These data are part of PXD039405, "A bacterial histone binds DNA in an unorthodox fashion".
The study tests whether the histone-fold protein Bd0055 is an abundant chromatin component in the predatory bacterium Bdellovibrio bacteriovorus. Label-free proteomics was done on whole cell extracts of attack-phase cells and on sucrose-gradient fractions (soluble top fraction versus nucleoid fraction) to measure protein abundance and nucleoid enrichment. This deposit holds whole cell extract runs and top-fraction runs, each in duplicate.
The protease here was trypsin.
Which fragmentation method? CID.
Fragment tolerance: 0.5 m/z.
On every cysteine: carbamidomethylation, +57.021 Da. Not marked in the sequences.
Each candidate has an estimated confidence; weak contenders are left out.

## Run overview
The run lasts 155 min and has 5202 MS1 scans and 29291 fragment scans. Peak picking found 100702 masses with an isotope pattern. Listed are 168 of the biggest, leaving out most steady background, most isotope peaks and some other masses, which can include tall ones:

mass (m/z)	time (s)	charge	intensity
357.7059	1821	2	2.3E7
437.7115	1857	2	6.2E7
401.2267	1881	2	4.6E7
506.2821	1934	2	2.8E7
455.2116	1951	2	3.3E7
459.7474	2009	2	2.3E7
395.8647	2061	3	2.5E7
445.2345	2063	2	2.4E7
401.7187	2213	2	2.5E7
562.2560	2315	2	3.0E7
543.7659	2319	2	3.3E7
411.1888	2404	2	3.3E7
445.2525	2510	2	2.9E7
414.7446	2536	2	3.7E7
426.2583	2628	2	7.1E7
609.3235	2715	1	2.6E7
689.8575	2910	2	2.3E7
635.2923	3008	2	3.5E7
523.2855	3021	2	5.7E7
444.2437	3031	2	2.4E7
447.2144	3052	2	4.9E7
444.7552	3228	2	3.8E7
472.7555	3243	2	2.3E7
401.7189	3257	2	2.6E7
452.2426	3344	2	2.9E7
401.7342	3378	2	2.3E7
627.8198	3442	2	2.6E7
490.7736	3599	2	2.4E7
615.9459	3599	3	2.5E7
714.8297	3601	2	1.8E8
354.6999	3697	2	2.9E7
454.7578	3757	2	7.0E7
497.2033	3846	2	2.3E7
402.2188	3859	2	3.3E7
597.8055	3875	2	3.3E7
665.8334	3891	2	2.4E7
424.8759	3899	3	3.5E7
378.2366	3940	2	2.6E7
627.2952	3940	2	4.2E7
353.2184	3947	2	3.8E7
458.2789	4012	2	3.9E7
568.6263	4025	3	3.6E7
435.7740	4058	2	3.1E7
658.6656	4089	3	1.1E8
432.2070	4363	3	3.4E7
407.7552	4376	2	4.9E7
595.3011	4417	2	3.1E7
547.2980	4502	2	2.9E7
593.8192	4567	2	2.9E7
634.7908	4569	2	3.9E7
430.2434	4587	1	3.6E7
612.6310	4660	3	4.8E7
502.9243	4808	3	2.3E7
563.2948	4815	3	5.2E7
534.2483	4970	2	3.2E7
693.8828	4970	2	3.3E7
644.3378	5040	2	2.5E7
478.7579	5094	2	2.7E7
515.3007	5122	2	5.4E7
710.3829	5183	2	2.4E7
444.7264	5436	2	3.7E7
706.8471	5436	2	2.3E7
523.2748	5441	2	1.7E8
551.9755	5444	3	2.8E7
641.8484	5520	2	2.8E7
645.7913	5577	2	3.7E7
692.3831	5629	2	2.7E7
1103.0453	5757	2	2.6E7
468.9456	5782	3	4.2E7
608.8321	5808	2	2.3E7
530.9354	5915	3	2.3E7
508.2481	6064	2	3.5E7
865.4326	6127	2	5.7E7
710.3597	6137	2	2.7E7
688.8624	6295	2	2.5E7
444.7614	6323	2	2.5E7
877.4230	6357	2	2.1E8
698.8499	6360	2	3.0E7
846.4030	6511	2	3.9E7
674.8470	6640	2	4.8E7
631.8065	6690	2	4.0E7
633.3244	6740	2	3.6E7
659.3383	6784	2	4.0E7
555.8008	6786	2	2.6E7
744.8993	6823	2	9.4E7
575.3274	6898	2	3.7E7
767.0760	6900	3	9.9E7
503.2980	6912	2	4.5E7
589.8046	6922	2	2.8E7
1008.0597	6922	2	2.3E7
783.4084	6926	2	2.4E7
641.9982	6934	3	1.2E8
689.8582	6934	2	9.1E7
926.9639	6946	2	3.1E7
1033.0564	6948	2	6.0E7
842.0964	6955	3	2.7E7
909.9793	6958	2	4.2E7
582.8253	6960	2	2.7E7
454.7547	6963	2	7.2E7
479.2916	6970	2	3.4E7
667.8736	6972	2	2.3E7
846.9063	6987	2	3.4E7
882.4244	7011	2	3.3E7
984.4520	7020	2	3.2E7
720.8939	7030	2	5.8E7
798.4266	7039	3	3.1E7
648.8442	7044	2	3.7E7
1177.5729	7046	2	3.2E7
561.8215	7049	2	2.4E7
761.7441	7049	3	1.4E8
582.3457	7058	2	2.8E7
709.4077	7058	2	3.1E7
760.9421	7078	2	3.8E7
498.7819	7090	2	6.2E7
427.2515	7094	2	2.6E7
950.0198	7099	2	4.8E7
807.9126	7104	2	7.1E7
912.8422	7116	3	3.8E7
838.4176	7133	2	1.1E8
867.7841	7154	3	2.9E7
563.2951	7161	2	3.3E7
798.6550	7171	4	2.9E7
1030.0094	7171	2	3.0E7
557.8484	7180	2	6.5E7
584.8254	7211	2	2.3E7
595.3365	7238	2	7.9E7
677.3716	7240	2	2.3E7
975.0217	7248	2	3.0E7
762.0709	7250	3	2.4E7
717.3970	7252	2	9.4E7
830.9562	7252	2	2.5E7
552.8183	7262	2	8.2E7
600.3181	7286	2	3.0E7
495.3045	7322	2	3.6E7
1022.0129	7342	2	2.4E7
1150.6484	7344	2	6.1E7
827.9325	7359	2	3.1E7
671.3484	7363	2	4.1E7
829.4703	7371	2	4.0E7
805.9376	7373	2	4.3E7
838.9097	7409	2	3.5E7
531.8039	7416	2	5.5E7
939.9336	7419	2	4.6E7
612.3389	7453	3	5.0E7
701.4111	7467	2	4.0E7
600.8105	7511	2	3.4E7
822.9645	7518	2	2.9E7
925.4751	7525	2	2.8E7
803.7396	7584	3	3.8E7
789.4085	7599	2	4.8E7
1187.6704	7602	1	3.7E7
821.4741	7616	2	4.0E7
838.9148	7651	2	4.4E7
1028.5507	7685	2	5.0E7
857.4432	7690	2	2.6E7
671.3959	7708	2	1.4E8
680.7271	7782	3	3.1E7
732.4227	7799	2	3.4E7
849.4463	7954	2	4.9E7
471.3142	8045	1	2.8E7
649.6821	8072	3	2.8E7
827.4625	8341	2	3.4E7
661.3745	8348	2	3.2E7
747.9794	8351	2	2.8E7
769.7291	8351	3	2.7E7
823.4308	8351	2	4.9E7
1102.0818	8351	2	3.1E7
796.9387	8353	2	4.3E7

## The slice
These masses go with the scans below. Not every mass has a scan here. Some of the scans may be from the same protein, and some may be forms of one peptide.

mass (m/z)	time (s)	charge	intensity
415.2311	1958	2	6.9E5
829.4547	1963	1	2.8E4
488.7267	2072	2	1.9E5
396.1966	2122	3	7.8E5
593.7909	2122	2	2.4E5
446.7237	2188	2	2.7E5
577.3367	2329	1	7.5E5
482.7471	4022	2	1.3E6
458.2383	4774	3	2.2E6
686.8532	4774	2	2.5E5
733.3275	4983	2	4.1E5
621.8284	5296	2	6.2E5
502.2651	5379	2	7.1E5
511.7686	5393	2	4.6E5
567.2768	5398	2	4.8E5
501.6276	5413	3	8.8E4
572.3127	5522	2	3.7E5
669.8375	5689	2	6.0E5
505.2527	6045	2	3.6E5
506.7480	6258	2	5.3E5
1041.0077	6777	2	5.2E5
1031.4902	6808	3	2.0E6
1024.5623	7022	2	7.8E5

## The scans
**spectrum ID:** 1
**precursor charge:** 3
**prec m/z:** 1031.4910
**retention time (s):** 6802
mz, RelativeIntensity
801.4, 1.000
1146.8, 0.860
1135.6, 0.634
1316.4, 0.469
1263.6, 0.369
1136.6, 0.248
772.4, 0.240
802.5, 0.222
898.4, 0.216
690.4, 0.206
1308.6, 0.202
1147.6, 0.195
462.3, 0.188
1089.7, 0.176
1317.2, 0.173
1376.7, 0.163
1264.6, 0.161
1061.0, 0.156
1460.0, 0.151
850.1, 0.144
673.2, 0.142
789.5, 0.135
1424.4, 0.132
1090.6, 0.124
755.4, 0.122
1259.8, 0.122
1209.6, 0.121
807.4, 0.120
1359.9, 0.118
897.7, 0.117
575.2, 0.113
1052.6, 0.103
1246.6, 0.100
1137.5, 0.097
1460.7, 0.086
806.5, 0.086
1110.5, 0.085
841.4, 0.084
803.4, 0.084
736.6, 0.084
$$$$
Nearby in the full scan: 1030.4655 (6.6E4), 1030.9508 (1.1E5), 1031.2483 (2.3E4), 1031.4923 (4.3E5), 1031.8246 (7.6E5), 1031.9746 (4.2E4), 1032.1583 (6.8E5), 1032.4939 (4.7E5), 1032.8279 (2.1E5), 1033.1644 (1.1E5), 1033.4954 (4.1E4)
Candidate: GHASSNVGDADVVVYSSAIQYGNPEISEAR
Conf.: 99%
Fragment assignments: 462.3: y4, 575.2: y5, 801.4: y7, 1135.6: y10, 1263.6: y11, 1376.7: y12, 1110.5: b12, 1209.6: b13, 1308.6: b14, 736.6: b15++, 1061.0: b21++, 1089.7: b22++, 1146.8: b23++, 1259.8: b25++, 1316.4: b26++, 1359.9: b27++, 1424.4: b28++, 1460.0: b29++, 898.4: y8-NH3, 1246.6: y11-NH3, 807.4: b9-H2O, 850.1: b18-H2O++, 802.5: y7 13C, 1136.6: y10 13C, 1264.6: y11 13C

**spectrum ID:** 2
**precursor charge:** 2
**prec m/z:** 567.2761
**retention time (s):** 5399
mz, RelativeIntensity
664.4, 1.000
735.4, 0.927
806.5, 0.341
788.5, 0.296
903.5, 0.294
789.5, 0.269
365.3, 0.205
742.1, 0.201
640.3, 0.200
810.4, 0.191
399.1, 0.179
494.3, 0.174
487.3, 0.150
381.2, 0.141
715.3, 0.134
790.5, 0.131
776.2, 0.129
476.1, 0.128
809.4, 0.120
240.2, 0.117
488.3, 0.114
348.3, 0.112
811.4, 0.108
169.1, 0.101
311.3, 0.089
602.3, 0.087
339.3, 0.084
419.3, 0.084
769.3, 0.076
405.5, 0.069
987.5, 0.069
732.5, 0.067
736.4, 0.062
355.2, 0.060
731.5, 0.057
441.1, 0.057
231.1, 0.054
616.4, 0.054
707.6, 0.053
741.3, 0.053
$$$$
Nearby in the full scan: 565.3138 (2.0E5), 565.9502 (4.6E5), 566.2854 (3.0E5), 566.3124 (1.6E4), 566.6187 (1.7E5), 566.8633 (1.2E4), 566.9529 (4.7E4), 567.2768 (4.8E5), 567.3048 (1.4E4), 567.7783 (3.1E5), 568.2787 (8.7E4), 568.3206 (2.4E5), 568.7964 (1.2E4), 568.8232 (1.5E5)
Candidate: DDPAAVAEFAK
Conf.: 99%
Fragment assignments: 365.3: y3, 494.3: y4, 664.4: y6, 735.4: y7, 806.5: y8, 903.5: y9, 231.1: b2, 399.1: b4, 640.3: b7, 769.3: b8, 987.5: b10, 788.5: y8-H2O, 381.2: b4-H2O, 736.4: y7 13C

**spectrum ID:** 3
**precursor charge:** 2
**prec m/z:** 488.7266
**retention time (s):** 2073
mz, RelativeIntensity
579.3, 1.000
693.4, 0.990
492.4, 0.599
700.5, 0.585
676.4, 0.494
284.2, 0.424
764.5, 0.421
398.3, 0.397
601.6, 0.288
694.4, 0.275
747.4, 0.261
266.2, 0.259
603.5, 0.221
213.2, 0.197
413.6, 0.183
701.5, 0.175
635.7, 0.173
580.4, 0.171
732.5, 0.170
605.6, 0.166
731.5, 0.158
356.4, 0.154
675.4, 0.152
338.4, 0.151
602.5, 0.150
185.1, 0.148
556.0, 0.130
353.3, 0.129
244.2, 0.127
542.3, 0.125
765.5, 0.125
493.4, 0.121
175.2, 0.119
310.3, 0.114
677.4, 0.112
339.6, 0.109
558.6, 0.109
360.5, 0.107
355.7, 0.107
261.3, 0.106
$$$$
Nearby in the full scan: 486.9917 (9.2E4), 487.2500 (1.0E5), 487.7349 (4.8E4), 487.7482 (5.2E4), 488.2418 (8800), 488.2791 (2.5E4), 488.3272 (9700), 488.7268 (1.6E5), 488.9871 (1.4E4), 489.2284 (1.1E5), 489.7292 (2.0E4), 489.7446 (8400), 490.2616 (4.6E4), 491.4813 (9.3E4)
Candidate: DPANSGPYR
Conf.: 99%
Fragment assignments: 175.2: y1, 492.4: y4, 579.3: y5, 693.4: y6, 764.5: y7, 213.2: b2, 284.2: b3, 398.3: b4, 542.3: b6, 675.4: y6-H2O, 676.4: y6-NH3, 747.4: y7-NH3, 266.2: b3-H2O, 185.1: a2, 338.4: y2 or y6-H2O++, 493.4: y4 13C, 580.4: y5 13C, 677.4: y6-NH3 13C, 694.4: y6 13C, 765.5: y7 13C

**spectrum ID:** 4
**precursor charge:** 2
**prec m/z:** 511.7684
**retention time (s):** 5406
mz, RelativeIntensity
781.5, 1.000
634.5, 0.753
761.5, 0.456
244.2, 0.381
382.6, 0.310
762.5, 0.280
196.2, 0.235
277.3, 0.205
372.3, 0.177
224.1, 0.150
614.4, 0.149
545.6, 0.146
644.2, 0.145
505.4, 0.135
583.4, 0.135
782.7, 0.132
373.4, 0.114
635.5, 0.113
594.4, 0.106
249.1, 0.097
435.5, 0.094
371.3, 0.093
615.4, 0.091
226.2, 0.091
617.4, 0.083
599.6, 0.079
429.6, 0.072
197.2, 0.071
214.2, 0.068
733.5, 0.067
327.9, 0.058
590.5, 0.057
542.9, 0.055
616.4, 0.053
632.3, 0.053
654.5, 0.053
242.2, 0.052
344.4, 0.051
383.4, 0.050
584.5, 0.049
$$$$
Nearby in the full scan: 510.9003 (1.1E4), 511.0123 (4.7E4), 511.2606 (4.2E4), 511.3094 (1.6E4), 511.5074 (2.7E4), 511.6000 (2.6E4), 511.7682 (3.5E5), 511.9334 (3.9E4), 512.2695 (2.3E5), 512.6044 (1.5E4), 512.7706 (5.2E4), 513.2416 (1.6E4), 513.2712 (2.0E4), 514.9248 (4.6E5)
Candidate: QIFENFPK
Conf.: 99%
Fragment assignments: 244.2: y2, 505.4: y4, 634.5: y5, 781.5: y6, 242.2: b2, 632.3: b5, 226.2: y2-H2O, 617.4: y5-NH3, 382.6: y6-H2O++, 224.1: b2-H2O, 371.3: b3-H2O, 372.3: b3-NH3, 614.4: b5-H2O, 761.5: b6-H2O, 214.2: a2, 635.5: y5 13C, 782.7: y6 13C

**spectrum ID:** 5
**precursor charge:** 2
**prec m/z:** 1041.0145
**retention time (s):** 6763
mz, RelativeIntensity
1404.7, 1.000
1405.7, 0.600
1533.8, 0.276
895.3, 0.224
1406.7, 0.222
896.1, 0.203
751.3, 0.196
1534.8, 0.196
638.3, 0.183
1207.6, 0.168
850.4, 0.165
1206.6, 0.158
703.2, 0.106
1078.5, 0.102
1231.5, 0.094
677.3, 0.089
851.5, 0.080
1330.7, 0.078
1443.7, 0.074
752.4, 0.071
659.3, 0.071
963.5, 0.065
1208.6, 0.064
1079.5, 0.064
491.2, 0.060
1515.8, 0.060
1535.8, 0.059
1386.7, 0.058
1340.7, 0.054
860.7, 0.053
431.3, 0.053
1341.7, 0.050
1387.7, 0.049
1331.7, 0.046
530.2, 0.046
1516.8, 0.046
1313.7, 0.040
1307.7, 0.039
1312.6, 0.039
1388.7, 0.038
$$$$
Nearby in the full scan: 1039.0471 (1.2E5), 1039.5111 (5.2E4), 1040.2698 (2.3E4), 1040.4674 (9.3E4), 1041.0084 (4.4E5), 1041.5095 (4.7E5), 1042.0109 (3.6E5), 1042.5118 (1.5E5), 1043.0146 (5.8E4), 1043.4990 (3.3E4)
Candidate: VFDSVEPTQDIVIM[+15.9949]NTEK
Conf.: 90%
Fragment assignments: 491.2: y4, 638.3: y5, 751.3: y6, 850.4: y7, 963.5: y8, 1078.5: y9, 1206.6: y10, 1307.7: y11, 1404.7: y12, 703.2: y12++, 1533.8: y13, 860.7: y15++, 677.3: b6, 1231.5: b11, 1330.7: b12, 1443.7: b13, 1386.7: y12-H2O, 1515.8: y13-H2O, 431.3: b4-H2O, 530.2: b5-H2O, 659.3: b6-H2O, 1312.6: b12-H2O, 1313.7: b12-NH3, 752.4: y6 13C, 851.5: y7 13C, 1079.5: y9 13C, 1331.7: b12 13C, 1405.7: y12 13C, 1516.8: y13-H2O 13C, 1534.8: y13 13C

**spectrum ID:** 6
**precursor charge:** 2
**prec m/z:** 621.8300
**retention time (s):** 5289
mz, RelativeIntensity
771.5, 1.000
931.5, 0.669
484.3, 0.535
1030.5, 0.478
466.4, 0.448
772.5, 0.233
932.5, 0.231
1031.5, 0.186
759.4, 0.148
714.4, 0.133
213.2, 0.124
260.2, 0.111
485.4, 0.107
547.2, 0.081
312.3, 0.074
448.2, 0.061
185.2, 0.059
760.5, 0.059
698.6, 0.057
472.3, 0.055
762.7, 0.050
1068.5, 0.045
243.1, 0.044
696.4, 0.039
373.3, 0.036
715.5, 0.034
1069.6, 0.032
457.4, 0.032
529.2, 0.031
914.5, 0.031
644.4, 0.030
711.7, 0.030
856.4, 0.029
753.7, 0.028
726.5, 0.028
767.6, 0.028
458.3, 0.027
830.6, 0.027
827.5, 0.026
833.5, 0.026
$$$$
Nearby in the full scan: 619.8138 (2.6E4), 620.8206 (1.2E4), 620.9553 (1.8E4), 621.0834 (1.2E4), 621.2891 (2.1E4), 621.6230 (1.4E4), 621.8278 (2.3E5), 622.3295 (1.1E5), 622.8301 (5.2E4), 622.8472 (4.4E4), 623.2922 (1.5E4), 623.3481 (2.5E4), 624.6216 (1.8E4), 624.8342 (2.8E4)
Candidate: VIVCGDDPLVR
Conf.: 85%
Alternatives: VIVCGDDPIVR (confidence 10%)
Fragment assignments (top candidate): 484.3: y4, 714.4: y6, 771.5: y7, 931.5: y8, 1030.5: y9, 213.2: b2, 312.3: b3, 472.3: b4, 529.2: b5, 644.4: b6, 759.4: b7, 856.4: b8, 1068.5: b10, 696.4: y6-H2O, 914.5: y8-NH3, 185.2: a2, 466.4: y4-H2O or y8++, 485.4: y4 13C, 715.5: y6 13C, 760.5: b7 13C, 772.5: y7 13C, 932.5: y8 13C, 1031.5: y9 13C, 1069.6: b10 13C

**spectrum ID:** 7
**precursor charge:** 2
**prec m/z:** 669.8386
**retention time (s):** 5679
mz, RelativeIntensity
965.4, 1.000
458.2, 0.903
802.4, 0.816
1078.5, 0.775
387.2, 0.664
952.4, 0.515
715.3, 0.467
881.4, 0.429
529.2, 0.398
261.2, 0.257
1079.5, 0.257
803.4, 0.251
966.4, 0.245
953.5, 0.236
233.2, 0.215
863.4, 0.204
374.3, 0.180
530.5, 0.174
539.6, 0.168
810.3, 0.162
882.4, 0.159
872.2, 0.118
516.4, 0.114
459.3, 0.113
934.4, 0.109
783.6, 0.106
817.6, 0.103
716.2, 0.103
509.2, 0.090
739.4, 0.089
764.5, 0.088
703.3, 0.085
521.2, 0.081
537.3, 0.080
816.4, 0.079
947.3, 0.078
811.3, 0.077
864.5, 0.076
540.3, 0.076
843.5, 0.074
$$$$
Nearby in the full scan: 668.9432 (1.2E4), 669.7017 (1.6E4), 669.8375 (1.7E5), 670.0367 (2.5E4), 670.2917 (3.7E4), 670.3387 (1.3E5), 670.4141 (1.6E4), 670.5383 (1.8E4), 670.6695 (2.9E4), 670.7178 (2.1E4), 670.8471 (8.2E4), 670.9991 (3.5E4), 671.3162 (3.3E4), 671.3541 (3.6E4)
Candidate: FIIYSDAAAPDR
Conf.: 99%
Fragment assignments: 387.2: y3, 458.2: y4, 529.2: y5, 715.3: y7, 802.4: y8, 965.4: y9, 1078.5: y10, 540.3: y10++, 261.2: b2, 374.3: b3, 537.3: b4, 739.4: b6, 810.3: b7, 881.4: b8, 952.4: b9, 947.3: y9-H2O, 863.4: b8-H2O, 934.4: b9-H2O, 233.2: a2, 509.2: a4, 459.3: y4 13C, 716.2: y7 13C, 803.4: y8 13C, 811.3: b7 13C, 864.5: b8-H2O 13C, 882.4: b8 13C, 953.5: b9 13C, 966.4: y9 13C, 1079.5: y10 13C

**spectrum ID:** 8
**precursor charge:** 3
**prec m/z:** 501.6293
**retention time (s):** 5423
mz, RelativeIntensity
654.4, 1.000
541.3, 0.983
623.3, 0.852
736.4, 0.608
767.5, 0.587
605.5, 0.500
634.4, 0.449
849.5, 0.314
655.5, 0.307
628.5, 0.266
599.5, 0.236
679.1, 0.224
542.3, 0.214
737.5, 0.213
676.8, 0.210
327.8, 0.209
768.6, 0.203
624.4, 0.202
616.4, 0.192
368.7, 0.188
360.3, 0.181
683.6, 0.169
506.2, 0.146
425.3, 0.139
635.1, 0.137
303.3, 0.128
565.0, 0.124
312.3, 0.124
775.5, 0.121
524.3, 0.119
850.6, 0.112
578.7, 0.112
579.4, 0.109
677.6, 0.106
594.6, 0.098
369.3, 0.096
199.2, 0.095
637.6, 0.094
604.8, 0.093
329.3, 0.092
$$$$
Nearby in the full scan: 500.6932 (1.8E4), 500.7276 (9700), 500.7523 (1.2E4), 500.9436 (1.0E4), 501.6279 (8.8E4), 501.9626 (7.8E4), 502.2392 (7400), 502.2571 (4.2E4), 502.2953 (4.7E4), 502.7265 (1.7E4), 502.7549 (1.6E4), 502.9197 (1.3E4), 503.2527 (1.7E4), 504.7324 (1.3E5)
Candidate: HDGITVILIGHVTK
Conf.: 99%
Fragment assignments: 541.3: y5, 654.4: y6, 327.8: y6++, 767.5: y7, 683.6: y13++, 524.3: b5, 623.3: b6, 312.3: b6++, 736.4: b7, 368.7: b7++, 849.5: b8, 425.3: b8++, 628.5: b12++, 679.1: b13++, 329.3: y3-H2O, 506.2: b5-H2O, 542.3: y5 13C, 624.4: b6 13C, 655.5: y6 13C, 737.5: b7 13C, 768.6: y7 13C, 850.6: b8 13C

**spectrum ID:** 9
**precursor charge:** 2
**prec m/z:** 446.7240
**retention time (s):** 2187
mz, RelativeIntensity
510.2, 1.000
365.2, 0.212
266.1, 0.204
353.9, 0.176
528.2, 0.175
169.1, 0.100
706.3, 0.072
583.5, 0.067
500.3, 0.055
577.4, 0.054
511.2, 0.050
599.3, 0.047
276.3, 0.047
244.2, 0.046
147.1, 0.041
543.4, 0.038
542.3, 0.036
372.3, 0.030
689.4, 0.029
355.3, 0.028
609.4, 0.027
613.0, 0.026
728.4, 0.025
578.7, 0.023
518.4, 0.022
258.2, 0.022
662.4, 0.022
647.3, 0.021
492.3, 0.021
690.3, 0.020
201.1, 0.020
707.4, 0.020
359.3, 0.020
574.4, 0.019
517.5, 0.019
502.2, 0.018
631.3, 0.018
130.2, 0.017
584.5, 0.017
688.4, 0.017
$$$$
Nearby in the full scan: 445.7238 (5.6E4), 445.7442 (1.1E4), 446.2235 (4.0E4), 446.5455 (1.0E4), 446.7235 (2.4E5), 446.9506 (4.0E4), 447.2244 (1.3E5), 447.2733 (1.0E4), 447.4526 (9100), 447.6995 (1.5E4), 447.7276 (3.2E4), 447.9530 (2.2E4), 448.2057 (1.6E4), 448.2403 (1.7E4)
Candidate: EGPVYAEK
Conf.: 90%
Fragment assignments: 147.1: y1, 276.3: y2, 510.2: y4, 609.4: y5, 706.3: y6, 353.9: y6++, 258.2: y2-H2O, 492.3: y4-H2O, 689.4: y6-NH3, 169.1: b2-H2O, 266.1: b3-H2O, 365.2: b4-H2O, 528.2: b5-H2O, 599.3: b6-H2O, 728.4: b7-H2O, 511.2: y4 13C, 707.4: y6 13C

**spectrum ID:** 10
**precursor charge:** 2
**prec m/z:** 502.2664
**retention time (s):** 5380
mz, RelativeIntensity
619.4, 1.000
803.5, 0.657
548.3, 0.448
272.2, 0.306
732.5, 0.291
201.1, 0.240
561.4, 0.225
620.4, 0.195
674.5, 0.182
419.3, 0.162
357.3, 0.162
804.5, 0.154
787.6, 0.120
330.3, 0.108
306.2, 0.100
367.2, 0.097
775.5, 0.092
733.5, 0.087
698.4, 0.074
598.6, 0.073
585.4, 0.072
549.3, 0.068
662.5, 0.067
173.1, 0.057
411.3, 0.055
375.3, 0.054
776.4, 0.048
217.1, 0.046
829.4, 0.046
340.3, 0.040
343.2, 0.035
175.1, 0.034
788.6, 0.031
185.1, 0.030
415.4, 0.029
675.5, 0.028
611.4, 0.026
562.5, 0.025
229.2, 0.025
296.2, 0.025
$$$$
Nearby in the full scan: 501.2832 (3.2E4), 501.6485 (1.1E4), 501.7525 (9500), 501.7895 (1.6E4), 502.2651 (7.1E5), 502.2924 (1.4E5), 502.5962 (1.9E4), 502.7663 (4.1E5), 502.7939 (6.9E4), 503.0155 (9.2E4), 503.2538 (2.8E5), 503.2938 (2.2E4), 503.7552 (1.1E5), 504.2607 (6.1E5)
Candidate: AEALAEIMR
Conf.: 99%
Fragment assignments: 175.1: y1, 306.2: y2, 419.3: y3, 548.3: y4, 619.4: y5, 732.5: y6, 803.5: y7, 201.1: b2, 272.2: b3, 585.4: b6, 698.4: b7, 829.4: b8, 367.2: b4-H2O, 173.1: a2, 357.3: a4, 549.3: y4 13C, 620.4: y5 13C, 733.5: y6 13C, 804.5: y7 13C

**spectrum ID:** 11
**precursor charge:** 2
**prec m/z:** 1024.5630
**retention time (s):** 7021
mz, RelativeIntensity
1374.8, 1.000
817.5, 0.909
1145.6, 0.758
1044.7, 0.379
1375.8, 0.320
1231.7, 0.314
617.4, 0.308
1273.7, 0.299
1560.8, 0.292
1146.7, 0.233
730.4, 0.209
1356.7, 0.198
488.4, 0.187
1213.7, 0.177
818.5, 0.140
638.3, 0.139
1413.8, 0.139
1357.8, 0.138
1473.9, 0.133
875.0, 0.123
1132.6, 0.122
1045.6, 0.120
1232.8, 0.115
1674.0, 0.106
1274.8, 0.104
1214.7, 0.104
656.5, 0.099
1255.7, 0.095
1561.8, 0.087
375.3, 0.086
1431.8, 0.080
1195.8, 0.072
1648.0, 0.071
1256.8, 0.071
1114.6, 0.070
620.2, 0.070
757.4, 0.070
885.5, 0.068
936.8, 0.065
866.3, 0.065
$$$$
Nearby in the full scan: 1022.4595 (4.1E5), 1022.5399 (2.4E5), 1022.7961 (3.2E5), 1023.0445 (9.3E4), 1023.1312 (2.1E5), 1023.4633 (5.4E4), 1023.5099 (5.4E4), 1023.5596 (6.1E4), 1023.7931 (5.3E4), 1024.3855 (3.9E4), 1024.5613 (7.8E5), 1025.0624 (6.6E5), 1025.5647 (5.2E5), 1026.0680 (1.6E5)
Candidate: unidentified

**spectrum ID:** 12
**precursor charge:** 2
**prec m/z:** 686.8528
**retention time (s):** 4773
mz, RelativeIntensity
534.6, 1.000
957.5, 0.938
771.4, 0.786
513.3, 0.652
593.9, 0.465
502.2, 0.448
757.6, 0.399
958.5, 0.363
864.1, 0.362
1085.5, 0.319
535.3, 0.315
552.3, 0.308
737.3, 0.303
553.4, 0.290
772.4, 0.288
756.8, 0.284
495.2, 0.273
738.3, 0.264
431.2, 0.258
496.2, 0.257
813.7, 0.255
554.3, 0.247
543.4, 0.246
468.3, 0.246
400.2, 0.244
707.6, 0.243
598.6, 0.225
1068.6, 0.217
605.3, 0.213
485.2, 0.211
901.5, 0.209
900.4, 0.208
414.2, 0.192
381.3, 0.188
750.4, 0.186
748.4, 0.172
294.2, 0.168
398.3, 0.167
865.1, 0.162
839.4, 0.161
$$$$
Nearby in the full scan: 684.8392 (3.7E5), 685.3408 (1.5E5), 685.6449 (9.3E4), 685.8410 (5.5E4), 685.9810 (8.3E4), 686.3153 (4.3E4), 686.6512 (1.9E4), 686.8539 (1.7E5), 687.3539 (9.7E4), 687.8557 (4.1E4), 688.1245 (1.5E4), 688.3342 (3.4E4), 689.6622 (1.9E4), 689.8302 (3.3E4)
Candidate: WTQGEGVIAHFK
Conf.: 99%
Fragment assignments: 294.2: y2, 431.2: y3, 502.2: y4, 771.4: y7, 900.4: y8, 957.5: y9, 1085.5: y10, 543.4: y10++, 593.9: y11++, 414.2: y3-NH3, 485.2: y4-NH3, 1068.6: y10-NH3, 398.3: b3-H2O, 772.4: y7 13C, 958.5: y9 13C

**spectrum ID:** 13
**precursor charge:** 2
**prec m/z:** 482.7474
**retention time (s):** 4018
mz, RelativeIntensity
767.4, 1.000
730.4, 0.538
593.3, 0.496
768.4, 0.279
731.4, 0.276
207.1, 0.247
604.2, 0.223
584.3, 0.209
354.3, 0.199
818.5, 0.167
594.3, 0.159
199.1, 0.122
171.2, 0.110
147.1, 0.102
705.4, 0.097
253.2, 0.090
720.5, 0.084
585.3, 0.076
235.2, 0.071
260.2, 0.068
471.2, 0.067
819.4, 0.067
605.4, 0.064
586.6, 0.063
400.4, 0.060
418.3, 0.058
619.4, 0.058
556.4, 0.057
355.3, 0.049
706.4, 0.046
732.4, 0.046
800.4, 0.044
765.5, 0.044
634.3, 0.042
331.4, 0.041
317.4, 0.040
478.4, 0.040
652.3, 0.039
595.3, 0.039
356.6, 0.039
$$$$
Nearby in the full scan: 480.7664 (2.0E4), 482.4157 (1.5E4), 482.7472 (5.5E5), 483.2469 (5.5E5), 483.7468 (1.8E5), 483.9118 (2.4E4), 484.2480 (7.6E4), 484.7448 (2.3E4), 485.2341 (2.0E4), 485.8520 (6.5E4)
Candidate: SFHDFALK
Conf.: 99%
Fragment assignments: 147.1: y1, 260.2: y2, 331.4: y3, 478.4: y4, 593.3: y5, 730.4: y6, 235.2: b2, 634.3: b5, 705.4: b6, 818.5: b7, 354.3: b3-H2O, 800.4: b7-H2O, 207.1: a2, 355.3: b3-H2O 13C, 594.3: y5 13C, 706.4: b6 13C, 731.4: y6 13C, 819.4: b7 13C

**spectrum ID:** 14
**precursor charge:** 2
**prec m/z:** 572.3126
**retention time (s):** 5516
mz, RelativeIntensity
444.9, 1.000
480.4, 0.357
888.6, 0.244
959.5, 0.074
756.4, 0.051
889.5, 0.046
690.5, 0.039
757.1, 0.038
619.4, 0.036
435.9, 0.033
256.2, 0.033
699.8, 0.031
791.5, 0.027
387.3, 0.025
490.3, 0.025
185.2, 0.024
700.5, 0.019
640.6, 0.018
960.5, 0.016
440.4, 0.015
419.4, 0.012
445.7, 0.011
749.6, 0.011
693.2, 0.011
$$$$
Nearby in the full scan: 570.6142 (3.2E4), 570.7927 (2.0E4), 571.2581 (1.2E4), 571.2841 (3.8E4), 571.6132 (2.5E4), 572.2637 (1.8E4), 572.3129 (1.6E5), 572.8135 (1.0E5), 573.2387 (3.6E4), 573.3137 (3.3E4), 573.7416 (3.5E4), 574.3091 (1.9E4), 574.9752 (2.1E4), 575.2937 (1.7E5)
Candidate: ALAPTAEALMR
Conf.: 99%
Fragment assignments: 490.3: y4, 619.4: y5, 690.5: y6, 791.5: y7, 888.6: y8, 444.9: y8++, 959.5: y9, 480.4: y9++, 185.2: b2, 256.2: b3, 387.3: y7-H2O++, 435.9: y8-H2O++, 889.5: y8 13C, 960.5: y9 13C

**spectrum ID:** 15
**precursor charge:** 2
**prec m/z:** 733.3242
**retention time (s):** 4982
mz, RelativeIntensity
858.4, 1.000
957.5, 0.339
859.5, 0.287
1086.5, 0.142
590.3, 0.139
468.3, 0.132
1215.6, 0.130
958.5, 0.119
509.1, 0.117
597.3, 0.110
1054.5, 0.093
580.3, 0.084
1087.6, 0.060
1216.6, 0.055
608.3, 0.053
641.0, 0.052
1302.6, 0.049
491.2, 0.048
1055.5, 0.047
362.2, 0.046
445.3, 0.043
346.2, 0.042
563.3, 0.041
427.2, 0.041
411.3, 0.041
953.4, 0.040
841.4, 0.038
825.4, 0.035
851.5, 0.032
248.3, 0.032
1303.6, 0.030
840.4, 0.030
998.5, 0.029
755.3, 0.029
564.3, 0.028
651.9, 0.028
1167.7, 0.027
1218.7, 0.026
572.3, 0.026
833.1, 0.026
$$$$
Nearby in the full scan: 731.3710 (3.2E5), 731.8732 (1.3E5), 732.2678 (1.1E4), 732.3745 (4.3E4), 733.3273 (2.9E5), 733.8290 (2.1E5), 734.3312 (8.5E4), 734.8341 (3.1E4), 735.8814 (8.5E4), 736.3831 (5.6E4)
Candidate: YSEEVFNEGYTK
Conf.: 99%
Fragment assignments: 248.3: y2, 411.3: y3, 468.3: y4, 597.3: y5, 858.4: y7, 957.5: y8, 1086.5: y9, 1215.6: y10, 651.9: y11++, 509.1: b4, 608.3: b5, 755.3: b6, 998.5: b8, 1055.5: b9, 1218.7: b10, 840.4: y7-H2O, 362.2: b3-H2O, 491.2: b4-H2O, 590.3: b5-H2O, 580.3: a5 or y5-NH3, 859.5: y7 13C, 958.5: y8 13C, 1087.6: y9 13C, 1216.6: y10 13C

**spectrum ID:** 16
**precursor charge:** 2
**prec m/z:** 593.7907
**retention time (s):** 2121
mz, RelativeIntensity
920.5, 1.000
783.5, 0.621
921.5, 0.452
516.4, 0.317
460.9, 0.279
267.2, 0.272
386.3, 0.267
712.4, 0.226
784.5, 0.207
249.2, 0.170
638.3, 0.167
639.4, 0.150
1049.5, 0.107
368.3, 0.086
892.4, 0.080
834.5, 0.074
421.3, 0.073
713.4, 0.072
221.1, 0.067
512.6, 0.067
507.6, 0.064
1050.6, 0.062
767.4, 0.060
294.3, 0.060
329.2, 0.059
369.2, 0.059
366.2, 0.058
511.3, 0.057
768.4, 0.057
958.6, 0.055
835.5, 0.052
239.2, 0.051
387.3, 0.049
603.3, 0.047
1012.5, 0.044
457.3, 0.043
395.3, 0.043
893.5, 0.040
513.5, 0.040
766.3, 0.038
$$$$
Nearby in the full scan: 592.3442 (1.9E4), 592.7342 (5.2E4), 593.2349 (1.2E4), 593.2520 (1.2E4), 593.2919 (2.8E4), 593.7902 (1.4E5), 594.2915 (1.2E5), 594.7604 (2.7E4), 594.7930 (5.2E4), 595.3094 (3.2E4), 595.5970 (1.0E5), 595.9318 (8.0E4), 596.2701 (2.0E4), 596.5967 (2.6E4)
Candidate: HEHAQYFVR
Conf.: 99%
Fragment assignments: 421.3: y3, 712.4: y5, 783.5: y6, 920.5: y7, 460.9: y7++, 1049.5: y8, 267.2: b2, 603.3: b5, 766.3: b6, 1012.5: b8, 516.4: y8-H2O++, 249.2: b2-H2O, 386.3: b3-H2O, 457.3: b4-H2O, 239.2: a2, 387.3: b3-H2O 13C, 713.4: y5 13C, 784.5: y6 13C, 921.5: y7 13C, 1050.6: y8 13C

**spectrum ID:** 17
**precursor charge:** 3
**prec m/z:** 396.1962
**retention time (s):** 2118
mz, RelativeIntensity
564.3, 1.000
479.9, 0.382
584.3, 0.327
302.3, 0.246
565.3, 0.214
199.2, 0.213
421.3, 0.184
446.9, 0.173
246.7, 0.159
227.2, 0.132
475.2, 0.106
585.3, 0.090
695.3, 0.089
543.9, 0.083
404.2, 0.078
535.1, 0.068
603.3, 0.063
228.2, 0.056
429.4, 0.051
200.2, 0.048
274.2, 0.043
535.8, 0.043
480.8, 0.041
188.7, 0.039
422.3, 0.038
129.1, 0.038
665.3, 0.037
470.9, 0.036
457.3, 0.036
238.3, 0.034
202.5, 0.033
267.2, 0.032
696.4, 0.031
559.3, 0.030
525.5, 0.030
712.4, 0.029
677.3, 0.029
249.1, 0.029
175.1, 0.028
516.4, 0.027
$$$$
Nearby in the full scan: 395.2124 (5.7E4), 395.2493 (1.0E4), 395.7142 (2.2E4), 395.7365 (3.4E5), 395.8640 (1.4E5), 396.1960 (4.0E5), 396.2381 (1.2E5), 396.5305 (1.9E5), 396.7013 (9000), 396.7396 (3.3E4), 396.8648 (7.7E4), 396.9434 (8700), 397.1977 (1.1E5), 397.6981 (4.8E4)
Same neutral mass as scan 16, at another charge and at about the same time. Shared peaks include scan 16's b2, b5, y3 and y5.
Candidate: HEHAQYFVR
Conf.: 99%
Fragment assignments: 175.1: y1, 274.2: y2, 421.3: y3, 584.3: y4, 712.4: y5, 525.5: y8++, 267.2: b2, 475.2: b4, 238.3: b4++, 603.3: b5, 302.3: b5++, 695.3: y5-NH3, 249.1: b2-H2O, 422.3: y3 13C, 696.4: y5-NH3 13C

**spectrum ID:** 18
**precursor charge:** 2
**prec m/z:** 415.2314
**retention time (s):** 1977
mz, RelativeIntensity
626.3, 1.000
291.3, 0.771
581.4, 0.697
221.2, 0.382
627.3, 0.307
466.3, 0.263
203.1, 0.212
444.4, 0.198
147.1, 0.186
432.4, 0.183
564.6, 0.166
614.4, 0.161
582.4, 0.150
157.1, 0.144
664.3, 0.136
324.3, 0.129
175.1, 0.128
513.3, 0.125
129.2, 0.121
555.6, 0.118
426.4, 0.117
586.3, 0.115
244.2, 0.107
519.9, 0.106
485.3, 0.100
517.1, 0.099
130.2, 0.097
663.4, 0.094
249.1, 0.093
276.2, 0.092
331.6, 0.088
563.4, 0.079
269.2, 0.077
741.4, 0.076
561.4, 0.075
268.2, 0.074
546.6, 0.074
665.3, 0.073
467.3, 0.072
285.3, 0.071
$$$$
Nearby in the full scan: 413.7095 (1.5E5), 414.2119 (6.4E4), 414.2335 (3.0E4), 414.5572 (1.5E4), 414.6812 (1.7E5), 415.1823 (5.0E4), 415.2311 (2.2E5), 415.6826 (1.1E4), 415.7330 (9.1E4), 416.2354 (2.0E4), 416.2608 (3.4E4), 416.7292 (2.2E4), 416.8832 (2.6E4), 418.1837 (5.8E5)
Candidate: TFHVTPK
Conf.: 98%
Fragment assignments: 147.1: y1, 244.2: y2, 444.4: y4, 581.4: y5, 291.3: y5++, 249.1: b2, 485.3: b4, 586.3: b5, 129.2: y1-H2O, 426.4: y4-H2O, 563.4: y5-H2O, 221.2: a2, 582.4: y5 13C

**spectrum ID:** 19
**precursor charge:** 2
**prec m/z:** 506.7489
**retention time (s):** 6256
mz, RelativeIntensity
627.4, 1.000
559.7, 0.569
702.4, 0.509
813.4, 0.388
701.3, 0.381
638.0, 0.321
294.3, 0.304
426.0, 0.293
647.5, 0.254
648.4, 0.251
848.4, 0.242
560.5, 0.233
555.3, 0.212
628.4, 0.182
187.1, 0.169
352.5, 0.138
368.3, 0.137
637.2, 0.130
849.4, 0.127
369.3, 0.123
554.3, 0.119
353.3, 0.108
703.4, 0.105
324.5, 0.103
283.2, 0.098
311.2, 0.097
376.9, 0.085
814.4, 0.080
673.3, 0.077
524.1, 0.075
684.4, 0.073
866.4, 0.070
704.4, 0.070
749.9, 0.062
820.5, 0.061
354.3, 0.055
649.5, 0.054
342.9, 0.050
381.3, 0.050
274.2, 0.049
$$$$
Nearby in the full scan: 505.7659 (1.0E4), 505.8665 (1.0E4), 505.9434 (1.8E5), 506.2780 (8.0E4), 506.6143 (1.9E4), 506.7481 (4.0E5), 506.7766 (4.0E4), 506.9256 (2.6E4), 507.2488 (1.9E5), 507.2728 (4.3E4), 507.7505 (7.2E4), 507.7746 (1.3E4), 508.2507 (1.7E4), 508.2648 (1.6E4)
Candidate: QAGEWFFK
Conf.: 98%
Fragment assignments: 294.3: y2, 627.4: y4, 813.4: y6, 368.3: b4-H2O, 554.3: b5-H2O, 555.3: b5-NH3, 701.3: b6-H2O, 702.4: b6-NH3, 848.4: b7-H2O, 628.4: y4 13C, 703.4: b6-NH3 13C, 814.4: y6 13C

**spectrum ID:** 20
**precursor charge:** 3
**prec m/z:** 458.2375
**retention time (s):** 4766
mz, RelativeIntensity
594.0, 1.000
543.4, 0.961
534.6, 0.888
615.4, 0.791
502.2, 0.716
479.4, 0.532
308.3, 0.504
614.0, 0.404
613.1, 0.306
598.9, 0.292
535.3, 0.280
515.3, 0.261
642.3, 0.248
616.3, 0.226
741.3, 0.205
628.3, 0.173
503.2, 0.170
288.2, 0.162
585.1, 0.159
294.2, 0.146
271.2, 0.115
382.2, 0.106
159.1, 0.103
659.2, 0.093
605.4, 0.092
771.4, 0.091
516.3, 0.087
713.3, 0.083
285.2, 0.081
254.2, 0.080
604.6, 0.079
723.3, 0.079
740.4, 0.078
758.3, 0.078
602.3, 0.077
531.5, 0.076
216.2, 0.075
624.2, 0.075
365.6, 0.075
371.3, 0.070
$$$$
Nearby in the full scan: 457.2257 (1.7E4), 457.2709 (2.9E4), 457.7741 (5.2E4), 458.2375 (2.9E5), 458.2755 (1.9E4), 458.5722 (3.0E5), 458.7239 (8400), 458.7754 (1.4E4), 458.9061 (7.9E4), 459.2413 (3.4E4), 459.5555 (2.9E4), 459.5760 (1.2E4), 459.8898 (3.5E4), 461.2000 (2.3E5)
Same neutral mass as scan 12, at another charge and at about the same time. Shared peaks include that scan's y2, y4, y7, y10++ and y11++.
Candidate: WTQGEGVIAHFK
Conf.: 99%
Fragment assignments: 294.2: y2, 216.2: y3++, 502.2: y4, 615.4: y5, 308.3: y5++, 771.4: y7, 479.4: y9++, 543.4: y10++, 594.0: y11++, 288.2: b2, 602.3: b5, 659.2: b6, 758.3: b7, 614.0: b11++, 740.4: b7-H2O, 159.1: imm(W), 503.2: y4 13C, 616.3: y5 13C

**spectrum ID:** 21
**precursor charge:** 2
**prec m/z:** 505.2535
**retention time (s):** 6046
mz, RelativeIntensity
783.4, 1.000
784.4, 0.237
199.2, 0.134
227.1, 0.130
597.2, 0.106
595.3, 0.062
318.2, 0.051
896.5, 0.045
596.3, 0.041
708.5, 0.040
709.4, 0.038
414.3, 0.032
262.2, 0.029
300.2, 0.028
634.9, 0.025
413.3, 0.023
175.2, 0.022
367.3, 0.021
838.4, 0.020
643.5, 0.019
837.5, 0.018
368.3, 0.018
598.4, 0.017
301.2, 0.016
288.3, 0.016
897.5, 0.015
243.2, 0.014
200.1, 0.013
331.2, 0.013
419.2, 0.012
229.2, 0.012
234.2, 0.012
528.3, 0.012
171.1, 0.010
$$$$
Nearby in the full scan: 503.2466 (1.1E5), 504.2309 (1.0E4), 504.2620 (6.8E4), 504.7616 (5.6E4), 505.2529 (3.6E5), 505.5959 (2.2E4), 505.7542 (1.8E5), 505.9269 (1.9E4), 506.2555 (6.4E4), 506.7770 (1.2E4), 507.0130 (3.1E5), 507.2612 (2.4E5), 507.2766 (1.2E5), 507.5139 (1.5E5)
Candidate: LLWDDGYK
Conf.: 99%
Fragment assignments: 367.3: y3, 597.2: y5, 783.4: y6, 896.5: y7, 227.1: b2, 413.3: b3, 528.3: b4, 199.2: a2, 598.4: y5 13C, 784.4: y6 13C, 897.5: y7 13C

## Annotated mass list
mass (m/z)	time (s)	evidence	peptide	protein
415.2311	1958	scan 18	TFHVTPK	EfeO-type cupredoxin-like domain-containing protein (Q6MPQ5)
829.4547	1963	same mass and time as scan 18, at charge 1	TFHVTPK	EfeO-type cupredoxin-like domain-containing protein (Q6MPQ5)
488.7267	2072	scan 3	DPANSGPYR	fhuA
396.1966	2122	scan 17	HEHAQYFVR	murC
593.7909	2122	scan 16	HEHAQYFVR	murC
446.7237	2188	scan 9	EGPVYAEK	Phytoene dehydrogenase (Q6MMB2)
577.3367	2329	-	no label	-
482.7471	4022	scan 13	SFHDFALK	murC
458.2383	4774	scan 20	WTQGEGVIAHFK	Cytochrome c domain-containing protein (Q6MR17)
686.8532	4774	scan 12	WTQGEGVIAHFK	Cytochrome c domain-containing protein (Q6MR17)
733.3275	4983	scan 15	YSEEVFNEGYTK	Phytoene dehydrogenase (Q6MMB2)
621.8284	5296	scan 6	VIVCGDDPLVR	murC
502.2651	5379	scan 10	AEALAEIMR	murC
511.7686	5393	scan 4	QIFENFPK	murC
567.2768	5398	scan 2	DDPAAVAEFAK	Cytochrome c domain-containing protein (Q6MR17)
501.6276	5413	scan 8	HDGITVILIGHVTK	radA
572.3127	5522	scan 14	ALAPTAEALMR	YchJ-like middle NTF2-like domain-containing protein (Q6MNE2)
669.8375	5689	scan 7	FIIYSDAAAPDR	EfeO-type cupredoxin-like domain-containing protein (Q6MPQ5)
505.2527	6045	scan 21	LLWDDGYK	Phytoene dehydrogenase (Q6MMB2)
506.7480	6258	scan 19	QAGEWFFK	YchJ-like middle NTF2-like domain-containing protein (Q6MNE2)
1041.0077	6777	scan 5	VFDSVEPTQDIVIM[+15.9949]NTEK	EfeO-type cupredoxin-like domain-containing protein (Q6MPQ5)
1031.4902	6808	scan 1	GHASSNVGDADVVVYSSAIQYGNPEISEAR	murC
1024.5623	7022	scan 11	no label	-

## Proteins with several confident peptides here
- Scans 1, 4, 6, 10, 13, 16 and 17: 6 peptides of UDP-N-acetylmuramate--L-alanine ligase (murC, P61676). These scans cover residues 56-85, 95-103, 198-205, 212-230 and 408-416 of its 453 residues.
- Scans 2, 12 and 20: 2 peptides of Cytochrome c domain-containing protein (Bd0284, Q6MR17). These scans cover residues 115-126 and 165-175 of its 178 residues.
- Scans 5, 7 and 18: 3 peptides of EfeO-type cupredoxin-like domain-containing protein (Bd0792, Q6MPQ5). These scans cover residues 44-61, 110-116 and 134-145 of its 150 residues.
- Scans 9, 15 and 21: 3 peptides of Phytoene dehydrogenase (Bd1724, Q6MMB2). These scans cover residues 92-99, 130-141 and 392-399 of its 495 residues.
- Scans 14 and 19: 2 peptides of YchJ-like middle NTF2-like domain-containing protein (Bd1316, Q6MNE2). These scans cover residues 23-33 and 114-121 of its 131 residues.